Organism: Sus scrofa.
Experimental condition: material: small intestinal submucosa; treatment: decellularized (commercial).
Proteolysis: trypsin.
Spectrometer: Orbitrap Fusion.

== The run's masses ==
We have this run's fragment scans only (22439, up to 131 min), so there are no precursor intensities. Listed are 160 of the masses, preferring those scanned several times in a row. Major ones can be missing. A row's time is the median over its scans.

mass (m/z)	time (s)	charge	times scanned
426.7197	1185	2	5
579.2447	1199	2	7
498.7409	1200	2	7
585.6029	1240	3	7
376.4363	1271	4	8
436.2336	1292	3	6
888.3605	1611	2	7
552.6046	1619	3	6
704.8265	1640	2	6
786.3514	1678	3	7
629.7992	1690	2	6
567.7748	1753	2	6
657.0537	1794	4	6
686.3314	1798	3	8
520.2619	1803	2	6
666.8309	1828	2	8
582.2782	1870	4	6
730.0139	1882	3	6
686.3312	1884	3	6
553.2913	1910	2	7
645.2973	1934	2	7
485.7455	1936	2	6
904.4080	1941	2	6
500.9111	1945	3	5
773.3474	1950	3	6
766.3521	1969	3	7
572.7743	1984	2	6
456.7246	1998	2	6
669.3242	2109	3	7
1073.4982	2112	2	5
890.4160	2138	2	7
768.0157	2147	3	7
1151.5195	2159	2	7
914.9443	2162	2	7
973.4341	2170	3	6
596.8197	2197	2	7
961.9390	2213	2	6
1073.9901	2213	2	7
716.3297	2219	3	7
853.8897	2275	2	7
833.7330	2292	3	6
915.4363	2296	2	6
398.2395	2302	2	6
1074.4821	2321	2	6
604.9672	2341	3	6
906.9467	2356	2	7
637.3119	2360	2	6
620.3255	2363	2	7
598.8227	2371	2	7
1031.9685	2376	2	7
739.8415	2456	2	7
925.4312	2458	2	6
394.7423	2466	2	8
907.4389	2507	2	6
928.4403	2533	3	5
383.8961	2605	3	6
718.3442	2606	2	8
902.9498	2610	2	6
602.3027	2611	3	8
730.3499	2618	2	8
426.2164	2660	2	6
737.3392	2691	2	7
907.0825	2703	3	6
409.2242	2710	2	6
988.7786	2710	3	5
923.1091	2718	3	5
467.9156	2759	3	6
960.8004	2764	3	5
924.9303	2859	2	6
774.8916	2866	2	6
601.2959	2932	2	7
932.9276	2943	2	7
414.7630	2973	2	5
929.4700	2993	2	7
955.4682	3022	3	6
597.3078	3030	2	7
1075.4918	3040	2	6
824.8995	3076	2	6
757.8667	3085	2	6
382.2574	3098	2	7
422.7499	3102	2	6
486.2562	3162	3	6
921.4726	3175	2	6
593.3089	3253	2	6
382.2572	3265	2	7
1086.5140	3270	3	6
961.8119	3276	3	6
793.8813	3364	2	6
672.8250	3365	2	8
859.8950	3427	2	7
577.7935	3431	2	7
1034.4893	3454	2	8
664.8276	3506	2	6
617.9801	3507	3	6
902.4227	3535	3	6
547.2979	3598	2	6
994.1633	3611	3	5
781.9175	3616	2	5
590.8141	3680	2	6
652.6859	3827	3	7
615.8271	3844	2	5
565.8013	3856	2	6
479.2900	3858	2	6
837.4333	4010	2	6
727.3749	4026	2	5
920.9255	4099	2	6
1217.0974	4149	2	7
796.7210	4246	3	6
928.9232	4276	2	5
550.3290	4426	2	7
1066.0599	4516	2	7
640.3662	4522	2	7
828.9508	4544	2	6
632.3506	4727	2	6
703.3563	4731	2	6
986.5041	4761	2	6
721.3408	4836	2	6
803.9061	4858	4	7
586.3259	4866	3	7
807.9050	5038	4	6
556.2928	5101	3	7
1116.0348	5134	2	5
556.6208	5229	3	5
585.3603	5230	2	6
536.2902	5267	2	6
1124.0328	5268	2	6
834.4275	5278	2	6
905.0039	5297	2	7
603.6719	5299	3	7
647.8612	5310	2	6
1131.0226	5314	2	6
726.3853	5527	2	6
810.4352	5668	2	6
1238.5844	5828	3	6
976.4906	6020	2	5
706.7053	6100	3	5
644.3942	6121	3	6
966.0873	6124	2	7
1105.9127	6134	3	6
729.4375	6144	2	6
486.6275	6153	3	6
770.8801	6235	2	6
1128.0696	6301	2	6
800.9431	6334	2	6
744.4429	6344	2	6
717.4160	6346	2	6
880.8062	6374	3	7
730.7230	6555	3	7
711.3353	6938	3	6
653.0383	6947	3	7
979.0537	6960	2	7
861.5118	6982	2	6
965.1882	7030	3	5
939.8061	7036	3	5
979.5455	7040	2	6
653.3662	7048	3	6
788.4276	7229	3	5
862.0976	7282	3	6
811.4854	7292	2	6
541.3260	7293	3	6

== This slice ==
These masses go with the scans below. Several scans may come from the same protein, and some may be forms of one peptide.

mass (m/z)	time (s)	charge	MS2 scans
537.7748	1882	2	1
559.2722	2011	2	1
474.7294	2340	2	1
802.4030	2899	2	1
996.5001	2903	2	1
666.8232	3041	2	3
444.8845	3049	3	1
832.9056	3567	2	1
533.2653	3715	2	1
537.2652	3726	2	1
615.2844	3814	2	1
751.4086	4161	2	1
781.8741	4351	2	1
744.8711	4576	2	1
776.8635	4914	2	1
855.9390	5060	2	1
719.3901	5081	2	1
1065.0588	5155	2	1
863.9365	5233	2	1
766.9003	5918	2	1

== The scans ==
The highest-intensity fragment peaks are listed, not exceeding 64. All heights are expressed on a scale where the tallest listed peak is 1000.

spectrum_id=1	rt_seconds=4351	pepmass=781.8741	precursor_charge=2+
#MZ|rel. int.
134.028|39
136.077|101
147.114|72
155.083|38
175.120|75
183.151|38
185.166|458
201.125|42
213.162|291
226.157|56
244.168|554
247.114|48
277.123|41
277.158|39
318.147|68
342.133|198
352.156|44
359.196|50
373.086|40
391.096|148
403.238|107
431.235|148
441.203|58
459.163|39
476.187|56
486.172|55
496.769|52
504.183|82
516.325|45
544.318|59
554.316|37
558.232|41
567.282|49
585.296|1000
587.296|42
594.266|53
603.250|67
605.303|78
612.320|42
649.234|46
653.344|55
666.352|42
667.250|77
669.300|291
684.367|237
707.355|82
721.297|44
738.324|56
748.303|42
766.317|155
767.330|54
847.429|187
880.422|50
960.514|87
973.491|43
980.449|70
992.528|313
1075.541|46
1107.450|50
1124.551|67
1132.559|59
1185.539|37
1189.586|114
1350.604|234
Peak assignments: y1 (147.114); y2 (244.168); y3 (359.196); y5 (585.296); y6 (684.367); y7 (847.429); y8 (960.514); y9 (1075.541); y10 (1132.559); y11 (1189.586); y12 (1350.604); b2 (213.162); b6 (603.250); y2-H2O (226.157); y5-H2O (567.282); y6-H2O (666.352); a2 (185.166); internal LY (277.158); internal PED (342.133); internal C[Carboxymethyl]GGD (391.096); internal VPED (441.203); immonium Y (136.077)
Likeliest peptide: VLC[Carboxymethyl]GGDLYVPEDPK (high, 99%)
Protein: 4-trimethylaminobutyraldehyde dehydrogenase (ALDH9A1, Q29228)

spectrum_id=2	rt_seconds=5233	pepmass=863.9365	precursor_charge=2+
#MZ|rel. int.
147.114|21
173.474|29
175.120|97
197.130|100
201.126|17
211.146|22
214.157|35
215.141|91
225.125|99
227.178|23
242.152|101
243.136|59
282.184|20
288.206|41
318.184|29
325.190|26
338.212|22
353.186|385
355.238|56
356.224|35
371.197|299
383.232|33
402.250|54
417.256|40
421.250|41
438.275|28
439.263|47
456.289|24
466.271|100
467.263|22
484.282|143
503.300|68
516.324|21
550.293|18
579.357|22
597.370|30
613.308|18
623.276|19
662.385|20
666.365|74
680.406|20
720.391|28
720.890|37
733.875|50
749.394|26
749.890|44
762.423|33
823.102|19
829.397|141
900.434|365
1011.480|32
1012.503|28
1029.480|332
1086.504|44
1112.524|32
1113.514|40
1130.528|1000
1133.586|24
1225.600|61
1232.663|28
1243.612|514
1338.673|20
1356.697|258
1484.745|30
Peak assignments: y1 (175.120); y2 (288.206); y3 (402.250); y4 (503.300); y5 (666.365); y6 (829.397); y7 (900.434); y8 (1029.480); y9 (1130.528); y10 (1243.612); y11 (1356.697); y12 (1484.745); b2 (243.136); b3 (371.197); b4 (484.282); b5 (597.370); y9-H2O (1112.524); y10-H2O (1225.600); y10-H2O++ (613.308); y12-H2O++ (733.875); b2-H2O (225.125); b3-H2O (353.186); b4-H2O (466.271); b5-H2O (579.357); b6-H2O (680.406); a2 (215.141); a4 (456.289); internal LQ-CO (214.157); internal LL (227.178); internal LQ (242.152); internal LQL (355.238)
Likeliest peptide: ELQLLTEAM[Dioxidation]YTNLR (fairly high, 90%)
Protein: Prostacyclin synthase (A0A4X1UHI7)

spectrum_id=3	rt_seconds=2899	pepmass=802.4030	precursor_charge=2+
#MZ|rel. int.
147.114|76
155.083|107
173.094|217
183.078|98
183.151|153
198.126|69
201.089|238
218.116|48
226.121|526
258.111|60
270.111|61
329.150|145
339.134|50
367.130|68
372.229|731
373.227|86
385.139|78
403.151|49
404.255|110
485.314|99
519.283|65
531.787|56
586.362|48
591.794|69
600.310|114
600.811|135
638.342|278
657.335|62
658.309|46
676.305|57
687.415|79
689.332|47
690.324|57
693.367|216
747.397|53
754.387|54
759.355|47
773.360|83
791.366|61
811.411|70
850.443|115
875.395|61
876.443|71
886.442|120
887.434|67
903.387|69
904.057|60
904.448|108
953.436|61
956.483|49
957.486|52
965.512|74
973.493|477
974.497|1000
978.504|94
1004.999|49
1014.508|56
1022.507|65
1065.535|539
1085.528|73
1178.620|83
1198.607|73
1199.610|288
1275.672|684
Peak assignments: y1 (147.114); y3 (372.229); y4 (485.314); y5 (586.362); y6 (687.415); y7 (850.443); y8 (978.504); y9 (1065.535); y10 (1178.620); y11 (1275.672); y11++ (638.342); b2 (201.089); b3 (329.150); b7 (754.387); y12-H2O++ (693.367); b2-H2O (183.078); a2 (173.094); internal QP-CO (198.126); internal QP (226.121); internal EQ (258.111); internal PISQM[Dioxidation]T (690.324)
Likeliest peptide: AEQPISQM[Dioxidation]TTLPQK (fairly high, 90%)
Protein: Prostacyclin synthase (A0A4X1UHI7)

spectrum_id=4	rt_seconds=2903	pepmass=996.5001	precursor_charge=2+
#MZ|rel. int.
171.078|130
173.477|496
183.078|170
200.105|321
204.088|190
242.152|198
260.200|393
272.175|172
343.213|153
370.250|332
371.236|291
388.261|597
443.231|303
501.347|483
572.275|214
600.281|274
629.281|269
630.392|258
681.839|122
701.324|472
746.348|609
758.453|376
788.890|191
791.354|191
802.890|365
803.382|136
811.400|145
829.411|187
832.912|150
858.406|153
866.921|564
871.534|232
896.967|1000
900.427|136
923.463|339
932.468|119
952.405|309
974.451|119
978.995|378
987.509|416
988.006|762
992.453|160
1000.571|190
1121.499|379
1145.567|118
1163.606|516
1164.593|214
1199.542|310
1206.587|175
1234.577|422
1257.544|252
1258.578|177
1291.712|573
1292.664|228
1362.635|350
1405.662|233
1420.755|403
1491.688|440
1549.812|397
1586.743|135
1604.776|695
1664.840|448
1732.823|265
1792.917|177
Peak assignments: y2 (260.200); y3 (388.261); y4 (501.347); y5 (630.392); y6 (758.453); y7 (871.534); y8 (1000.571); y9 (1163.606); y10 (1291.712); y11 (1420.755); y12 (1549.812); y13 (1664.840); y13++ (832.912); y14 (1792.917); y14++ (896.967); b2 (200.105); b4 (443.231); b5 (572.275); b6 (701.324); b7 (829.411); b8 (992.453); b9 (1121.499); b10 (1234.577); b11 (1362.635); b12 (1491.688); b12++ (746.348); b13 (1604.776); b13++ (802.890); b14 (1732.823); b14++ (866.921); b15++ (923.463); y3-H2O (370.250); y3-NH3 (371.236); b2-NH3 (183.078); b7-H2O (811.400); b8-H2O (974.451); b13-H2O (1586.743); b14-NH3++ (858.406); a10 (1206.587); prec-H2O++ (987.509); prec-NH3++ (988.006); internal IQ (242.152)
Likeliest peptide: AQKDEEKM[Dioxidation]EIQEIQLK (fairly high, 90%)
Protein: Tropomyosin alpha-4 chain (TPM1, A0A4X1TY88)

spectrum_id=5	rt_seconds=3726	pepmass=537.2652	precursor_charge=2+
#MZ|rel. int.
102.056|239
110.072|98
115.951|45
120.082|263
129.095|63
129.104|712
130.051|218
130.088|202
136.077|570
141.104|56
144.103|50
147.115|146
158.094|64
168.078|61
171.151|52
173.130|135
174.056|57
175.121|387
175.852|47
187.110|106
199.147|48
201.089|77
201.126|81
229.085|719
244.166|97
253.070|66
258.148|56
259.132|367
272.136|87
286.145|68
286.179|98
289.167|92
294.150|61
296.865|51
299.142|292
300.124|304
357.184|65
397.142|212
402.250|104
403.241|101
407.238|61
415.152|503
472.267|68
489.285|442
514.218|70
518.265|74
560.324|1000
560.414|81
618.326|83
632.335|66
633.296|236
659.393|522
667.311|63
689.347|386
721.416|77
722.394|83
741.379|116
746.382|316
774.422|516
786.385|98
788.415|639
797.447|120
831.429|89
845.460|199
Peak assignments: y1 (175.121); y2 (289.167); y3 (402.250); y4 (489.285); y5 (560.324); y6 (659.393); y7 (774.422); y8 (845.460); b2 (229.085); b3 (300.124); b4 (415.152); b5 (514.218); y1-NH3 (158.094); y2-NH3 (272.136); b4-H2O (397.142); a2 (201.089); internal SL-CO (173.130); internal SL (201.126); internal VAS (258.148); internal ADV (286.145); internal ADVA (357.184); immonium E (102.056)
Likeliest peptide: [Formyl]-AEADVASLNR (fairly high, 85%)
Protein: Tropomyosin alpha-4 chain (TPM1, A0A4X1TY88)

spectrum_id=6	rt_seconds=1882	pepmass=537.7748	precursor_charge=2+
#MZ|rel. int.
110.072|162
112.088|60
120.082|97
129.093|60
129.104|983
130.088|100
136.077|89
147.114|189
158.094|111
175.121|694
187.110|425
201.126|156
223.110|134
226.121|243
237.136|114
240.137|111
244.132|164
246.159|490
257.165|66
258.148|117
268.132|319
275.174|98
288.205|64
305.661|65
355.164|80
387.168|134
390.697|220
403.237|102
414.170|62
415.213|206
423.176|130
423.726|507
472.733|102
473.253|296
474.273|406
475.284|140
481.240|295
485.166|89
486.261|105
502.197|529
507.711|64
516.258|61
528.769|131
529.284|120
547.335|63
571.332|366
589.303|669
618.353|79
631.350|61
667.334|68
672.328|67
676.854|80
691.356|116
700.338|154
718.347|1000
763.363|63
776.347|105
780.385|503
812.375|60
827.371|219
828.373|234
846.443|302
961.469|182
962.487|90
Peak assignments: y1 (175.121); y3 (403.237); y4 (474.273); y5 (589.303); y6 (718.347); y7 (846.443); y7++ (423.726); y8 (961.469); y8++ (481.240); b4 (486.261); b6 (672.328); y1-NH3 (158.094); y6-H2O (700.338); y7-NH3++ (415.213); a2 (201.126); immonium R-NH3 (112.088)
Likeliest peptide: LDKEN[Deamidated]ALDR (low, 50%); or LDKEN[Deamidated]AIDR (low, 50%)
Leucine and isoleucine cannot be told apart here.
Protein: Tropomyosin alpha-4 chain (TPM1, A0A4X1TY88) (or a close relative)

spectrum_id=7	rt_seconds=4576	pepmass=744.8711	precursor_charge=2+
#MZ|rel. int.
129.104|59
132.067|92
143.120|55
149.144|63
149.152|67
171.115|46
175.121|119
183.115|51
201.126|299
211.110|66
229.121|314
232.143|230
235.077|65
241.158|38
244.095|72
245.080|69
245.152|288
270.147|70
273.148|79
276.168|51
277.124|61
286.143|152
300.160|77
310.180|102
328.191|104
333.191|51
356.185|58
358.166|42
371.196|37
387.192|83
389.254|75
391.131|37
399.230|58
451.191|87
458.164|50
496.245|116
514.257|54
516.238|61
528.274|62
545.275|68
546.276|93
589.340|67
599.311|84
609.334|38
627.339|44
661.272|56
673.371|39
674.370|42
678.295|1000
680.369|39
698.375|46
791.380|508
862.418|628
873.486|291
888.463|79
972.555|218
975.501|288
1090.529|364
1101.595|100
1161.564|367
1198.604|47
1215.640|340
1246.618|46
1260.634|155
Peak assignments: y1 (175.121); y2 (232.143); y6 (678.295); y7 (791.380); y8 (862.418); y9 (975.501); y10 (1090.529); y11 (1161.564); y12 (1260.634); b2 (229.121); b3 (328.191); b4 (399.230); b5 (514.257); b6 (627.339); b7 (698.375); y6-NH3 (661.272); y7-H2O++ (387.192); b2-H2O (211.110); b3-H2O (310.180); b5-H2O (496.245); b6-H2O (609.334); b7-H2O (680.369); a2 (201.126); internal VA-CO (143.120); internal VA (171.115); internal M[Dioxidation]A (235.077); internal ADG (244.095); internal VAD (286.143); internal ADL (300.160); internal ADLA (371.196)
Likeliest peptide: EVVADLALPM[Dioxidation]ADGR (fairly high, 85%)
Protein: Prostacyclin synthase (A0A4X1UHI7)

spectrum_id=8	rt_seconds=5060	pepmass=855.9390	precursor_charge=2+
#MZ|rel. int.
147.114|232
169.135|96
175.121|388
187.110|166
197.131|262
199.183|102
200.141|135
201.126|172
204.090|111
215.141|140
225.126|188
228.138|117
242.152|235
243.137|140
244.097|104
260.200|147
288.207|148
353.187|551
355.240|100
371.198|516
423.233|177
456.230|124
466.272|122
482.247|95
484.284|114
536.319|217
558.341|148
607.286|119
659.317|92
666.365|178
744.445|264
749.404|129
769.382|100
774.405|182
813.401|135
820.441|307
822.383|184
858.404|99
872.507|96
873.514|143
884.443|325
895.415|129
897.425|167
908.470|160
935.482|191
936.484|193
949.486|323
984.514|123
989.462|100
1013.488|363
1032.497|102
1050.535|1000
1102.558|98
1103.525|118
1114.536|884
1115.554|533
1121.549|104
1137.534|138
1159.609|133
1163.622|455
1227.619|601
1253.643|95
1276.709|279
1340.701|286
Compared with scan 2, this peptide measures about 16.00 Da lighter. The peaks in common include scan 2's b2, b3, b4, y1, y2 and y5. Shifted by that mass: scan 2's y6 to 813.401, y7 to 884.443, y8 to 1013.488, y9 to 1114.536, y10 to 1227.619.
Peak assignments: y1 (175.121); y2 (288.207); y5 (666.365); y6 (813.401); y7 (884.443); y8 (1013.488); y9 (1114.536); y10 (1227.619); y11 (1340.701); b2 (243.137); b3 (371.198); b4 (484.284); y6-CH4SO (749.404); y7-CH4SO (820.441); y8-CH4SO (949.486); y9-CH4SO (1050.535); y10-CH4SO (1163.622); y11-CH4SO (1276.709); b2-H2O (225.126); b3-H2O (353.187); b4-H2O (466.272); a2 (215.141); internal LQL (355.240)
Likeliest peptide: ELQLLTEAM[Oxidation]YTNLR (high, 99%)
Protein: Prostacyclin synthase (A0A4X1UHI7)

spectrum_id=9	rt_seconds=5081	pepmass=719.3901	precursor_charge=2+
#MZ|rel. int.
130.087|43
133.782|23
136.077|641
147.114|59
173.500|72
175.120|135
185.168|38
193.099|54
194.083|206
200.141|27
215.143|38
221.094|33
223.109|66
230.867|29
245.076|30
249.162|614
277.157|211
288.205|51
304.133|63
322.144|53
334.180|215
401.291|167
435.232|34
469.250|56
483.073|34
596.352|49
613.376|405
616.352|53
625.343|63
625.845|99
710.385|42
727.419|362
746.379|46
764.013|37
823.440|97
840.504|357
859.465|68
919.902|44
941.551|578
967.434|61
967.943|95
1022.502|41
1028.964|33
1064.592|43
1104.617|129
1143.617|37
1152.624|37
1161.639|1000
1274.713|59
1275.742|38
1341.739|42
Peak assignments: y1 (175.120); y2 (288.205); y3 (401.291); y5 (613.376); y6 (727.419); y7 (840.504); y8 (941.551); y9 (1104.617); y10 (1161.639); y11 (1274.713); b2 (277.157); b3 (334.180); y5-NH3 (596.352); y10-H2O (1143.617); a2 (249.162); prec-H2O++ (710.385); internal GY-CO (193.099); internal TL (215.143); internal GY (221.094); internal GYT-H2O (304.133); internal GYT (322.144); internal LGYT (435.232); immonium Y (136.077)
Likeliest peptide: YLGYTLNPDLIR (high, 99%)
Protein: Aminopeptidase N (ANPEP, P15145)

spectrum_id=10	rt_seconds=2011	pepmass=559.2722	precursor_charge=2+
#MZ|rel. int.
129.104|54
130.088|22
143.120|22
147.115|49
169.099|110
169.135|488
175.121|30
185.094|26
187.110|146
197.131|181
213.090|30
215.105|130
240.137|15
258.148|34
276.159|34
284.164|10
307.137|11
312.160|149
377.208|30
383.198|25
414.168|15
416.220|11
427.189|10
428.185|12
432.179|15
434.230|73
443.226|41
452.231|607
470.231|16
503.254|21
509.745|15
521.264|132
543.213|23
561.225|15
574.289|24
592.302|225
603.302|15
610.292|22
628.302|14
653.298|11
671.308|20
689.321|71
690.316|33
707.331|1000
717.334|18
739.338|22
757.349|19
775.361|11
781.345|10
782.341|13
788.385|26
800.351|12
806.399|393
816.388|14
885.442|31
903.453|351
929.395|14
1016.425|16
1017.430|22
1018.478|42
Peak assignments: y1 (147.115); y2 (276.159); y3 (377.208); y4 (434.230); y5 (521.264); y6 (592.302); y7 (707.331); y8 (806.399); y9 (903.453); y9++ (452.231); y10 (1018.478); y10++ (509.745); b2 (215.105); b3 (312.160); y1-H2O (129.104); y1-NH3 (130.088); y2-H2O (258.148); y4-H2O (416.220); y5-H2O (503.254); y6-H2O (574.289); y7-H2O (689.321); y8-H2O (788.385); y9-H2O (885.442); y9-H2O++ (443.226); a2 (187.110); a3 (284.164); internal PV-CO (169.135); internal DP-CO (185.094); internal PV (197.131); internal DP (213.090); internal PVDA (383.198); internal DPVD (427.189); internal PVDAS (470.231)
Likeliest peptide: VDPVDASGTEK (high, 99%)
Protein: 4-trimethylaminobutyraldehyde dehydrogenase (ALDH9A1, Q29228)

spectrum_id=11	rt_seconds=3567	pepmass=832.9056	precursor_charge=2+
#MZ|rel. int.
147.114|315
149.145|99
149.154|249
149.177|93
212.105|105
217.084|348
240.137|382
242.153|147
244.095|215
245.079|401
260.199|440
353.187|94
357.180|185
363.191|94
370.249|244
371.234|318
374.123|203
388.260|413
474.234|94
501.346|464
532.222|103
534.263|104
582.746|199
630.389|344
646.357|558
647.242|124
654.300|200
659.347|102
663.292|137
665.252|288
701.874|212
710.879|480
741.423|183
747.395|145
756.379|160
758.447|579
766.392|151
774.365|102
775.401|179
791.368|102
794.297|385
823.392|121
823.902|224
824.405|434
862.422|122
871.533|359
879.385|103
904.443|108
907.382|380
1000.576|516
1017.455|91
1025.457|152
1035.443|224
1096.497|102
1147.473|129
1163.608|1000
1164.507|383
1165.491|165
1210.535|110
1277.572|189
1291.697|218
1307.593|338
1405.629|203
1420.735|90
Peak assignments: y1 (147.114); y2 (260.199); y3 (388.260); y4 (501.346); y5 (630.389); y6 (758.447); y7 (871.533); y8 (1000.576); y9 (1163.608); y10 (1291.697); y10++ (646.357); y11++ (710.879); y12++ (775.401); b2 (245.079); b3 (374.123); b5 (665.252); b6 (794.297); b7 (907.382); b8 (1035.443); b9++ (582.746); b10 (1277.572); b11 (1405.629); y3-H2O (370.249); y3-NH3 (371.234); y6-NH3 (741.423); y11-H2O++ (701.874); y12-H2O++ (766.392); b5-H2O (647.242); a2 (217.084); a7 (879.385); prec-H2O++ (823.902); prec-NH3++ (824.405); internal LQ (242.153); internal KM[Dioxidation]EL (534.263)
Likeliest peptide: DEEKM[Dioxidation]ELQEIQLK (low, 45%); or DEEKM[Dioxidation]EIQEIQLK (low, 45%)
Leucine and isoleucine cannot be told apart here.
Protein: Tropomyosin alpha-4 chain (TPM1, A0A4X1TY88) (or a close relative)

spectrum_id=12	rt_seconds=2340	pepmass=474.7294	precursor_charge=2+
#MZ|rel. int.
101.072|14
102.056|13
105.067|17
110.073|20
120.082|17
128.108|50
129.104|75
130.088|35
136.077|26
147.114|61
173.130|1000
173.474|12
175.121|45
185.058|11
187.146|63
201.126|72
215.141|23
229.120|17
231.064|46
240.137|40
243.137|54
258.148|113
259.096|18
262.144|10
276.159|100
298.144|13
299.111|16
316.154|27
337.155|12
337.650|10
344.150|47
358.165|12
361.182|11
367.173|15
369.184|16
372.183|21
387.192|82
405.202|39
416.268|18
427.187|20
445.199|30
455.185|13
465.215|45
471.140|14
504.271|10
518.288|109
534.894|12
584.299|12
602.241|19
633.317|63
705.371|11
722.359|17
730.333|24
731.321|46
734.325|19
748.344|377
Peak assignments: y1 (147.114); y2 (276.159); y3 (405.202); y4 (518.288); y5 (633.317); y6 (748.344); b2 (201.126); b3 (316.154); y1-H2O (129.104); y1-NH3 (130.088); y2-H2O (258.148); y3-H2O (387.192); y6-H2O (730.333); y6-NH3 (731.321); b3-H2O (298.144); a2 (173.130); internal LE-CO (215.141); internal ID (229.120); internal DD (231.064); internal LE (243.137); internal EE (259.096); internal IDD (344.150); internal DLE (358.165); internal LEE (372.183); immonium E (102.056)
Likeliest peptide: SIDDLEEK (high, 99%)
Protein: Tropomyosin alpha-4 chain (TPM1, A0A4X1TY88)

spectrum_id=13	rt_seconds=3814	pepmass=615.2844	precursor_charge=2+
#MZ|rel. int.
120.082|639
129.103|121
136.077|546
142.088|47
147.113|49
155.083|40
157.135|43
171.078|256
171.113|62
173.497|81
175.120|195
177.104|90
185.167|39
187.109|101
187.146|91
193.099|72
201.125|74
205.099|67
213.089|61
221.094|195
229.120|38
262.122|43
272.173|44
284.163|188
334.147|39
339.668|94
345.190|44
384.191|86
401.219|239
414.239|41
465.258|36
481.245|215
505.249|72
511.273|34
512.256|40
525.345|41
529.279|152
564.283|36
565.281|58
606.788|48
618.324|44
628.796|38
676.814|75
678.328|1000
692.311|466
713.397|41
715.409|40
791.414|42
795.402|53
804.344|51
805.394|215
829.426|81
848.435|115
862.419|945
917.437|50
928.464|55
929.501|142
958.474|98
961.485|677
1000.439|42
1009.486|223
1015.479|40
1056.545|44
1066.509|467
Peak assignments: y1 (175.120); y3 (401.219); y4 (529.279); y5 (692.311); y6 (805.394); y7 (862.419); y8 (1009.486); y8++ (505.249); y9 (1066.509); b2 (221.094); y3-NH3 (384.191); y4-H2O (511.273); y4-NH3 (512.256); a2 (193.099); internal GL (171.113); internal GF-CO (177.104); internal GF (205.099); internal GFG (262.122); internal GLM[Dioxidation] (334.147); immonium F (120.082); immonium Y (136.077)
Likeliest peptide: YGFGLM[Dioxidation]QPER (fairly high, 90%)
Protein: Prostacyclin synthase (A0A4X1UHI7)

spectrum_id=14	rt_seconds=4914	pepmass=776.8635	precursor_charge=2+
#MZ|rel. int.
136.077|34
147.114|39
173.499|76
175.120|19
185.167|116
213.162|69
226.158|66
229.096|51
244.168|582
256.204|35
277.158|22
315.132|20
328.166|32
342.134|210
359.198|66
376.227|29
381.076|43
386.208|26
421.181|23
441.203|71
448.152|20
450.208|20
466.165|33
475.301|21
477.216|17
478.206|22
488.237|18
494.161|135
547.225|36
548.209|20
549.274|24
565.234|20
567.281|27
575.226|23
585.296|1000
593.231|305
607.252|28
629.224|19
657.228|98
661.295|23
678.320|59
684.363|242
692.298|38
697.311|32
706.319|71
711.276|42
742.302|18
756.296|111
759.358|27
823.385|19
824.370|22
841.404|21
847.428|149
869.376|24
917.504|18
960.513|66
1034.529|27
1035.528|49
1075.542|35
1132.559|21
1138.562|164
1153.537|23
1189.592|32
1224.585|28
Against scan 1, the neutral mass is about 10.02 Da lighter. Shared peaks include scan 1's y3, y5, y6, y7, y8, y9, y10 and y11. Shifted by that mass: scan 1's b6 to 593.231.
Peak assignments: y1 (147.114); y2 (244.168); y3 (359.198); y4 (488.237); y5 (585.296); y6 (684.363); y7 (847.428); y8 (960.513); y9 (1075.542); y10 (1132.559); y11 (1189.592); b2 (213.162); b4 (421.181); b5 (478.206); b6 (593.231); b7 (706.319); b8 (869.376); y2-H2O (226.158); y5-H2O (567.281); b6-H2O (575.226); a2 (185.167); a5 (450.208); a6 (565.234); a7 (678.320); internal LY (277.158); internal PED (342.134); internal LYV (376.227); internal C[Trioxidation]GGD (381.076); internal VPED (441.203); immonium Y (136.077)
Likeliest peptide: VLC[Trioxidation]GGDLYVPEDPK (fairly high, 90%)
Protein: 4-trimethylaminobutyraldehyde dehydrogenase (ALDH9A1, Q29228)

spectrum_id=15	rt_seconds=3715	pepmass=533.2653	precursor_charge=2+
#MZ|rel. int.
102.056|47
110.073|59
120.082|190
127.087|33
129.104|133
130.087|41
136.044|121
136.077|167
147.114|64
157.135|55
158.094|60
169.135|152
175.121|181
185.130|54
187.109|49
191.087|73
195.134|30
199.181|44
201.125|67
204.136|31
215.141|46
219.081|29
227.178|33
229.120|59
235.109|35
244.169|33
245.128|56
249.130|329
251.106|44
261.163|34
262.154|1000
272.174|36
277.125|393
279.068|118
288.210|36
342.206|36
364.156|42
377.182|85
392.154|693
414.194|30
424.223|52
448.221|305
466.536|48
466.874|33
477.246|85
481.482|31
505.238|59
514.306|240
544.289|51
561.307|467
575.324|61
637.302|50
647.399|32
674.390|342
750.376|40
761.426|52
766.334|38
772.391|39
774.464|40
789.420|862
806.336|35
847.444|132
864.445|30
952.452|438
Peak assignments: y1 (175.121); y2 (262.154); y3 (377.182); y4 (448.221); y5 (561.307); y6 (674.390); y7 (789.420); y8 (952.452); b2 (277.125); b3 (392.154); b4 (505.238); y1-NH3 (158.094); y2-NH3 (245.128); y7-NH3 (772.391); a2 (249.130); a3 (364.156); a4 (477.246); internal LA-CO (157.135); internal LA (185.130); internal LL-CO (199.181); internal DL-CO (201.125); internal LL (227.178); internal DL (229.120); internal M[Dioxidation]D (279.068); internal DLL (342.206)
Likeliest peptide: LM[Dioxidation]DLLADSR (fairly high, 90%)
Protein: General vesicular transport factor p115 (A0A480JSR1)

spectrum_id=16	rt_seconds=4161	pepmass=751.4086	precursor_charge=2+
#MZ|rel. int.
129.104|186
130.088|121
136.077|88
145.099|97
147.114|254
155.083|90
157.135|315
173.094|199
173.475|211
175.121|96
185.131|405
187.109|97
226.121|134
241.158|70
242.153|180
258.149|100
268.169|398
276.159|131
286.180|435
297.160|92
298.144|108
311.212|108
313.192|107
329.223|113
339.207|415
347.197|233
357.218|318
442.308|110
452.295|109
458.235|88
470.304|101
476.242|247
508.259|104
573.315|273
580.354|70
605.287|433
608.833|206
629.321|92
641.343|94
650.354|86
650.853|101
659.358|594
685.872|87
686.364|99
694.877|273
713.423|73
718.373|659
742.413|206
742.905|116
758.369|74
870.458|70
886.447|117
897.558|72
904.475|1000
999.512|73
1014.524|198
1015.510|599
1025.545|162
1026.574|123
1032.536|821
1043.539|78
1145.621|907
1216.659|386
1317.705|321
Peak assignments: y1 (147.114); y2 (276.159); y3 (347.197); y4 (476.242); y5 (605.287); y6 (718.373); y7 (904.475); y8 (1032.536); y9 (1145.621); y9++ (573.315); y10 (1216.659); y10++ (608.833); y11 (1317.705); y11++ (659.358); y12++ (694.877); b2 (185.131); b3 (286.180); b4 (357.218); b5 (470.304); b8 (897.558); y1-H2O (129.104); y1-NH3 (130.088); y2-H2O (258.149); y4-H2O (458.235); y8-H2O (1014.524); y8-NH3 (1015.510); y8-NH3++ (508.259); y11-H2O++ (650.354); y12-H2O++ (685.872); y12-NH3++ (686.364); b3-H2O (268.169); b4-H2O (339.207); b5-H2O (452.295); b6-H2O (580.354); a2 (157.135); a4 (329.223); a5 (442.308); prec-H2O++ (742.413); prec-NH3++ (742.905); internal AT-CO (145.099); internal AT-H2O (155.083); internal AT (173.094); internal LQ (242.153); internal ALQ (313.192); y11-H2O++ isotope (650.853)
Likeliest peptide: LATALQK[Carboxymethyl]LEEAEK (medium, 75%)
Protein: Tropomyosin alpha-4 chain (TPM1, A0A4X1TY88) (or a close relative), if the peptide is right

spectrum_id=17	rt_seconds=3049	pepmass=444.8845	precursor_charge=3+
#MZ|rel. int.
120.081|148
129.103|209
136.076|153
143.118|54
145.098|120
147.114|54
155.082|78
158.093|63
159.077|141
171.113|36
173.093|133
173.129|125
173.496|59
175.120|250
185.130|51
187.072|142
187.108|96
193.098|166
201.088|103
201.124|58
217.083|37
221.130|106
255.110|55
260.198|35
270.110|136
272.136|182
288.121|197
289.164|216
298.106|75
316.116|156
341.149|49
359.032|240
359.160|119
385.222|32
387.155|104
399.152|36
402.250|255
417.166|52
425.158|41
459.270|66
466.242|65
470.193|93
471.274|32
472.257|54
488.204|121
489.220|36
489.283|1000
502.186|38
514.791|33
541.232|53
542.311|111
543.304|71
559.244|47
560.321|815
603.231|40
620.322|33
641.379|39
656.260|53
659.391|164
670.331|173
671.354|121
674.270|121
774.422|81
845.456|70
Against scan 5, this peptide measures about 259.12 Da heavier. The peaks in common include that scan's y1, y2, y3, y4, y5, y6, y7 and y8. Shifted by that mass: scan 5's b2 to 488.204 (b5 here), b3 to 559.244 (b6 here), b4 to 674.270 (b7 here).
Peak assignments: y1 (175.120); y2 (289.164); y3 (402.250); y4 (489.283); y5 (560.321); y6 (659.391); y7 (774.422); y8 (845.456); b2 (173.093); b3 (288.121); b4 (359.160); b5 (488.204); b6 (559.244); b7 (674.270); y1-NH3 (158.093); y2-NH3 (272.136); y3-NH3 (385.222); y4-H2O (471.274); y4-NH3 (472.257); y5-H2O (542.311); y6-H2O (641.379); b2-H2O (155.082); b3-H2O (270.110); b4-H2O (341.149); b5-H2O (470.193); b6-H2O (541.232); b7-H2O (656.260); a2 (145.098); internal VA-CO (143.118); internal AS (159.077); internal VA (171.113); internal SL-CO (173.129); internal DA (187.072); internal AE (201.088); internal SL (201.124); internal TD (217.083); internal DAE-H2O (298.106); internal DAE (316.116); internal DAEA (387.155); internal TDAE (417.166)
Likeliest peptide: ATDAEADVASLNR (high, 99%)
Protein: Tropomyosin alpha-4 chain (TPM1, A0A4X1TY88)

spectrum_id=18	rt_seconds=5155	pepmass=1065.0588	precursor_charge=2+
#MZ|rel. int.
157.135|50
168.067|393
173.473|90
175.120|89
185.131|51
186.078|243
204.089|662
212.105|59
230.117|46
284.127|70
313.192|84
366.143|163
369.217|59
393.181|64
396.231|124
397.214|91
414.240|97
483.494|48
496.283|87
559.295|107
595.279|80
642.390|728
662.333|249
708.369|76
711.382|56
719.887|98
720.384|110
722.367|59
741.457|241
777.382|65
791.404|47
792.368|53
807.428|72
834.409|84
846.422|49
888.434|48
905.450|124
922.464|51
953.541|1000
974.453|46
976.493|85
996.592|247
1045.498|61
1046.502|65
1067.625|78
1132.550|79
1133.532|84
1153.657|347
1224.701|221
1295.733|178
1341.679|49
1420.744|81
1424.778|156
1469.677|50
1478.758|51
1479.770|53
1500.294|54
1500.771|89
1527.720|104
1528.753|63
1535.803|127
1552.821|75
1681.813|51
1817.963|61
Peak assignments: y6 (642.390); y7 (741.457); y9 (953.541); y11 (1153.657); y12 (1224.701); y13 (1295.733); y14 (1424.778); y15 (1552.821); b2 (185.131); b3 (313.192); b4 (414.240); b7 (834.409); b8 (905.450); b9 (976.493); y15-NH3 (1535.803); b4-H2O (396.231); b4-NH3 (397.214); b5-H2O (559.295); b8-NH3 (888.434); b10-H2O (1045.498); b10-NH3 (1046.502); a2 (157.135); internal QT-H2O (212.105); internal QT (230.117); internal PAD (284.127); internal ASLP (369.217); internal QTY (393.181); internal PADLV (496.283); internal PDVPAD (595.279)
Likeliest peptide: AIQTYQEAASLPDVPADLVK (high, 99%)
Protein: Aspartyl/asparaginyl beta-hydroxylase (ASPH, A0A8D0UPP9)

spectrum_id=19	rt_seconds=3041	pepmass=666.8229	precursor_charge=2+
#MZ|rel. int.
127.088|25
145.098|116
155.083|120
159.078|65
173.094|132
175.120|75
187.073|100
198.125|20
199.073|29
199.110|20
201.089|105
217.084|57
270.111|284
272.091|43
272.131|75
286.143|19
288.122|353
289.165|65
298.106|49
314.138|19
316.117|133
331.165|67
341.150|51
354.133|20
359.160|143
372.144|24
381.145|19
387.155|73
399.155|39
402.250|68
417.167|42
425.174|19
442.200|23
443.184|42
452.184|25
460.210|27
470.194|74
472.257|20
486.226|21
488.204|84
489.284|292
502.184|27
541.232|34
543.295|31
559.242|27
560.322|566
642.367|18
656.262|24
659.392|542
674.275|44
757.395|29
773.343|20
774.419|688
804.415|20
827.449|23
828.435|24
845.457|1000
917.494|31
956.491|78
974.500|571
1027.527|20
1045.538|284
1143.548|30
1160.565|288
The same neutral mass as scan 17, in a different charge state and at about the same time. Recurring here: that scan's y1, y2, y3, y4, y5, y6, y7 and y8.
Peak assignments: y1 (175.120); y2 (289.165); y3 (402.250); y4 (489.284); y5 (560.322); y6 (659.392); y7 (774.419); y8 (845.457); y9 (974.500); y10 (1045.538); y11 (1160.565); b2 (173.094); b3 (288.122); b4 (359.160); b5 (488.204); b6 (559.242); b7 (674.275); b8 (773.343); y4-NH3 (472.257); y5-NH3 (543.295); y6-NH3 (642.367); y7-NH3 (757.395); y8-H2O (827.449); y8-NH3 (828.435); y9-H2O (956.491); y10-H2O (1027.527); y11-NH3 (1143.548); b2-H2O (155.083); b3-H2O (270.111); b4-H2O (341.150); b5-H2O (470.194); b6-H2O (541.232); b7-H2O (656.262); a2 (145.098); a4 (331.165); a5 (460.210); internal AS (159.078); internal DA (187.073); internal TD-H2O (199.073); internal AE (201.089); internal TD (217.084); internal ADV (286.143); internal DAE-H2O (298.106); internal DAE (316.117); internal DAEA (387.155); internal TDAE (417.167)
Likeliest peptide: ATDAEADVASLNR (high, 99%)
Protein: Tropomyosin alpha-4 chain (TPM1, A0A4X1TY88)

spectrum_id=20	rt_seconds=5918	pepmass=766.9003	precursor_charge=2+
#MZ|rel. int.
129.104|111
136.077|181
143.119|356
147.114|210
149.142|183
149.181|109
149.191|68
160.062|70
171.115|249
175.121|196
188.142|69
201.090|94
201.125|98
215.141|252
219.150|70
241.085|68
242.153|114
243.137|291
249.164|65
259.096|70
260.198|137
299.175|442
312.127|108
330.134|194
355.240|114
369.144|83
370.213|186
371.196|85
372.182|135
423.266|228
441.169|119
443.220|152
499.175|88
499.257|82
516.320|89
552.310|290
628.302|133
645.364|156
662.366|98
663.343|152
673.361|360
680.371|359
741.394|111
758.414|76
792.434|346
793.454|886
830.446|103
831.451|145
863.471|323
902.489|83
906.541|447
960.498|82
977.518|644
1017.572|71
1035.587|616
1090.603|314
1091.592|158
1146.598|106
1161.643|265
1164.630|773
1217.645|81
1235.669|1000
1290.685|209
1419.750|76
Peak assignments: y1 (175.121); y4 (516.320); y5 (645.364); y6 (792.434); y7 (863.471); y8 (977.518); y9 (1090.603); y10 (1161.643); y11 (1290.685); b2 (243.137); b3 (372.182); b4 (443.220); b7 (741.394); y8-NH3 (960.498); a2 (215.141); internal EEA (330.134)
Likeliest peptide: IEEALNAFEELVR (high, 99%)
Protein: Aspartyl/asparaginyl beta-hydroxylase (ASPH, A0A8D0UPP9)
Looks chimeric with: GLQAEEILQEYLK [z=2] - y1 (147.114); b2 (171.115); y2 (260.198); b3 (299.175); b4 (370.213); y3 (423.266); b5 (499.257); y4 (552.310); b6 (628.302); y5 (680.371); y6 (793.454); y7 (906.541); y8 (1035.587); y9 (1164.630); y10 (1235.669)

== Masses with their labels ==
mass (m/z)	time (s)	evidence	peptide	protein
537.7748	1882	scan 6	LDKEN[Deamidated]ALDR (I or L uncertain)	TPM1 (or a close relative)
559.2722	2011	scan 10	VDPVDASGTEK	ALDH9A1
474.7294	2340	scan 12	SIDDLEEK	TPM1
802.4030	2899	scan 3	AEQPISQM[Dioxidation]TTLPQK	Prostacyclin synthase (A0A4X1UHI7)
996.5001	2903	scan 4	AQKDEEKM[Dioxidation]EIQEIQLK	TPM1
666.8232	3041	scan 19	ATDAEADVASLNR	TPM1
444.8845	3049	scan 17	ATDAEADVASLNR	TPM1
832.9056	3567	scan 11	DEEKM[Dioxidation]ELQEIQLK (I or L uncertain)	TPM1 (or a close relative)
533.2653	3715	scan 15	LM[Dioxidation]DLLADSR	General vesicular transport factor p115 (A0A480JSR1)
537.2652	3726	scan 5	[Formyl]-AEADVASLNR	TPM1
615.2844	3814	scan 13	YGFGLM[Dioxidation]QPER	Prostacyclin synthase (A0A4X1UHI7)
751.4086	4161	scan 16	LATALQK[Carboxymethyl]LEEAEK (uncertain)	TPM1 (or a close relative), if the peptide is right
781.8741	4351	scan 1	VLC[Carboxymethyl]GGDLYVPEDPK	ALDH9A1
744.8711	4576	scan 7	EVVADLALPM[Dioxidation]ADGR	Prostacyclin synthase (A0A4X1UHI7)
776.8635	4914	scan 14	VLC[Trioxidation]GGDLYVPEDPK	ALDH9A1
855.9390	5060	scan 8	ELQLLTEAM[Oxidation]YTNLR	Prostacyclin synthase (A0A4X1UHI7)
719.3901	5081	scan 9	YLGYTLNPDLIR	ANPEP
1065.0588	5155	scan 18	AIQTYQEAASLPDVPADLVK	ASPH
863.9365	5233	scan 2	ELQLLTEAM[Dioxidation]YTNLR	Prostacyclin synthase (A0A4X1UHI7)
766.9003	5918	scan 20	IEEALNAFEELVR	ASPH

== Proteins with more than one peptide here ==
- Scans 1, 10 and 14: 2 peptides of 4-trimethylaminobutyraldehyde dehydrogenase (ALDH9A1, Q29228). These scans cover residues 20-30 and 353-366 of its 494 residues.
- Scans 2, 3, 7, 8 and 13: 4 peptides of Prostacyclin synthase (A0A4X1UHI7). These scans cover residues 142-155, 334-347, 374-387 and 495-504 of its 514 residues.
- Scans 4, 5, 6, 11, 12, 17 and 19: 6 peptides of Tropomyosin alpha-4 chain (TPM1, A0A4X1TY88). These scans cover residues 13-21, 183-195, 239-254 and 357-364 of its 389 residues. 2 of the peptides could also come from a close relative. Scan 16 may belong here too.
- Scans 18 and 20: 2 peptides of Aspartyl/asparaginyl beta-hydroxylase (ASPH, A0A8D0UPP9). These scans cover residues 402-414 and 446-465 of its 803 residues.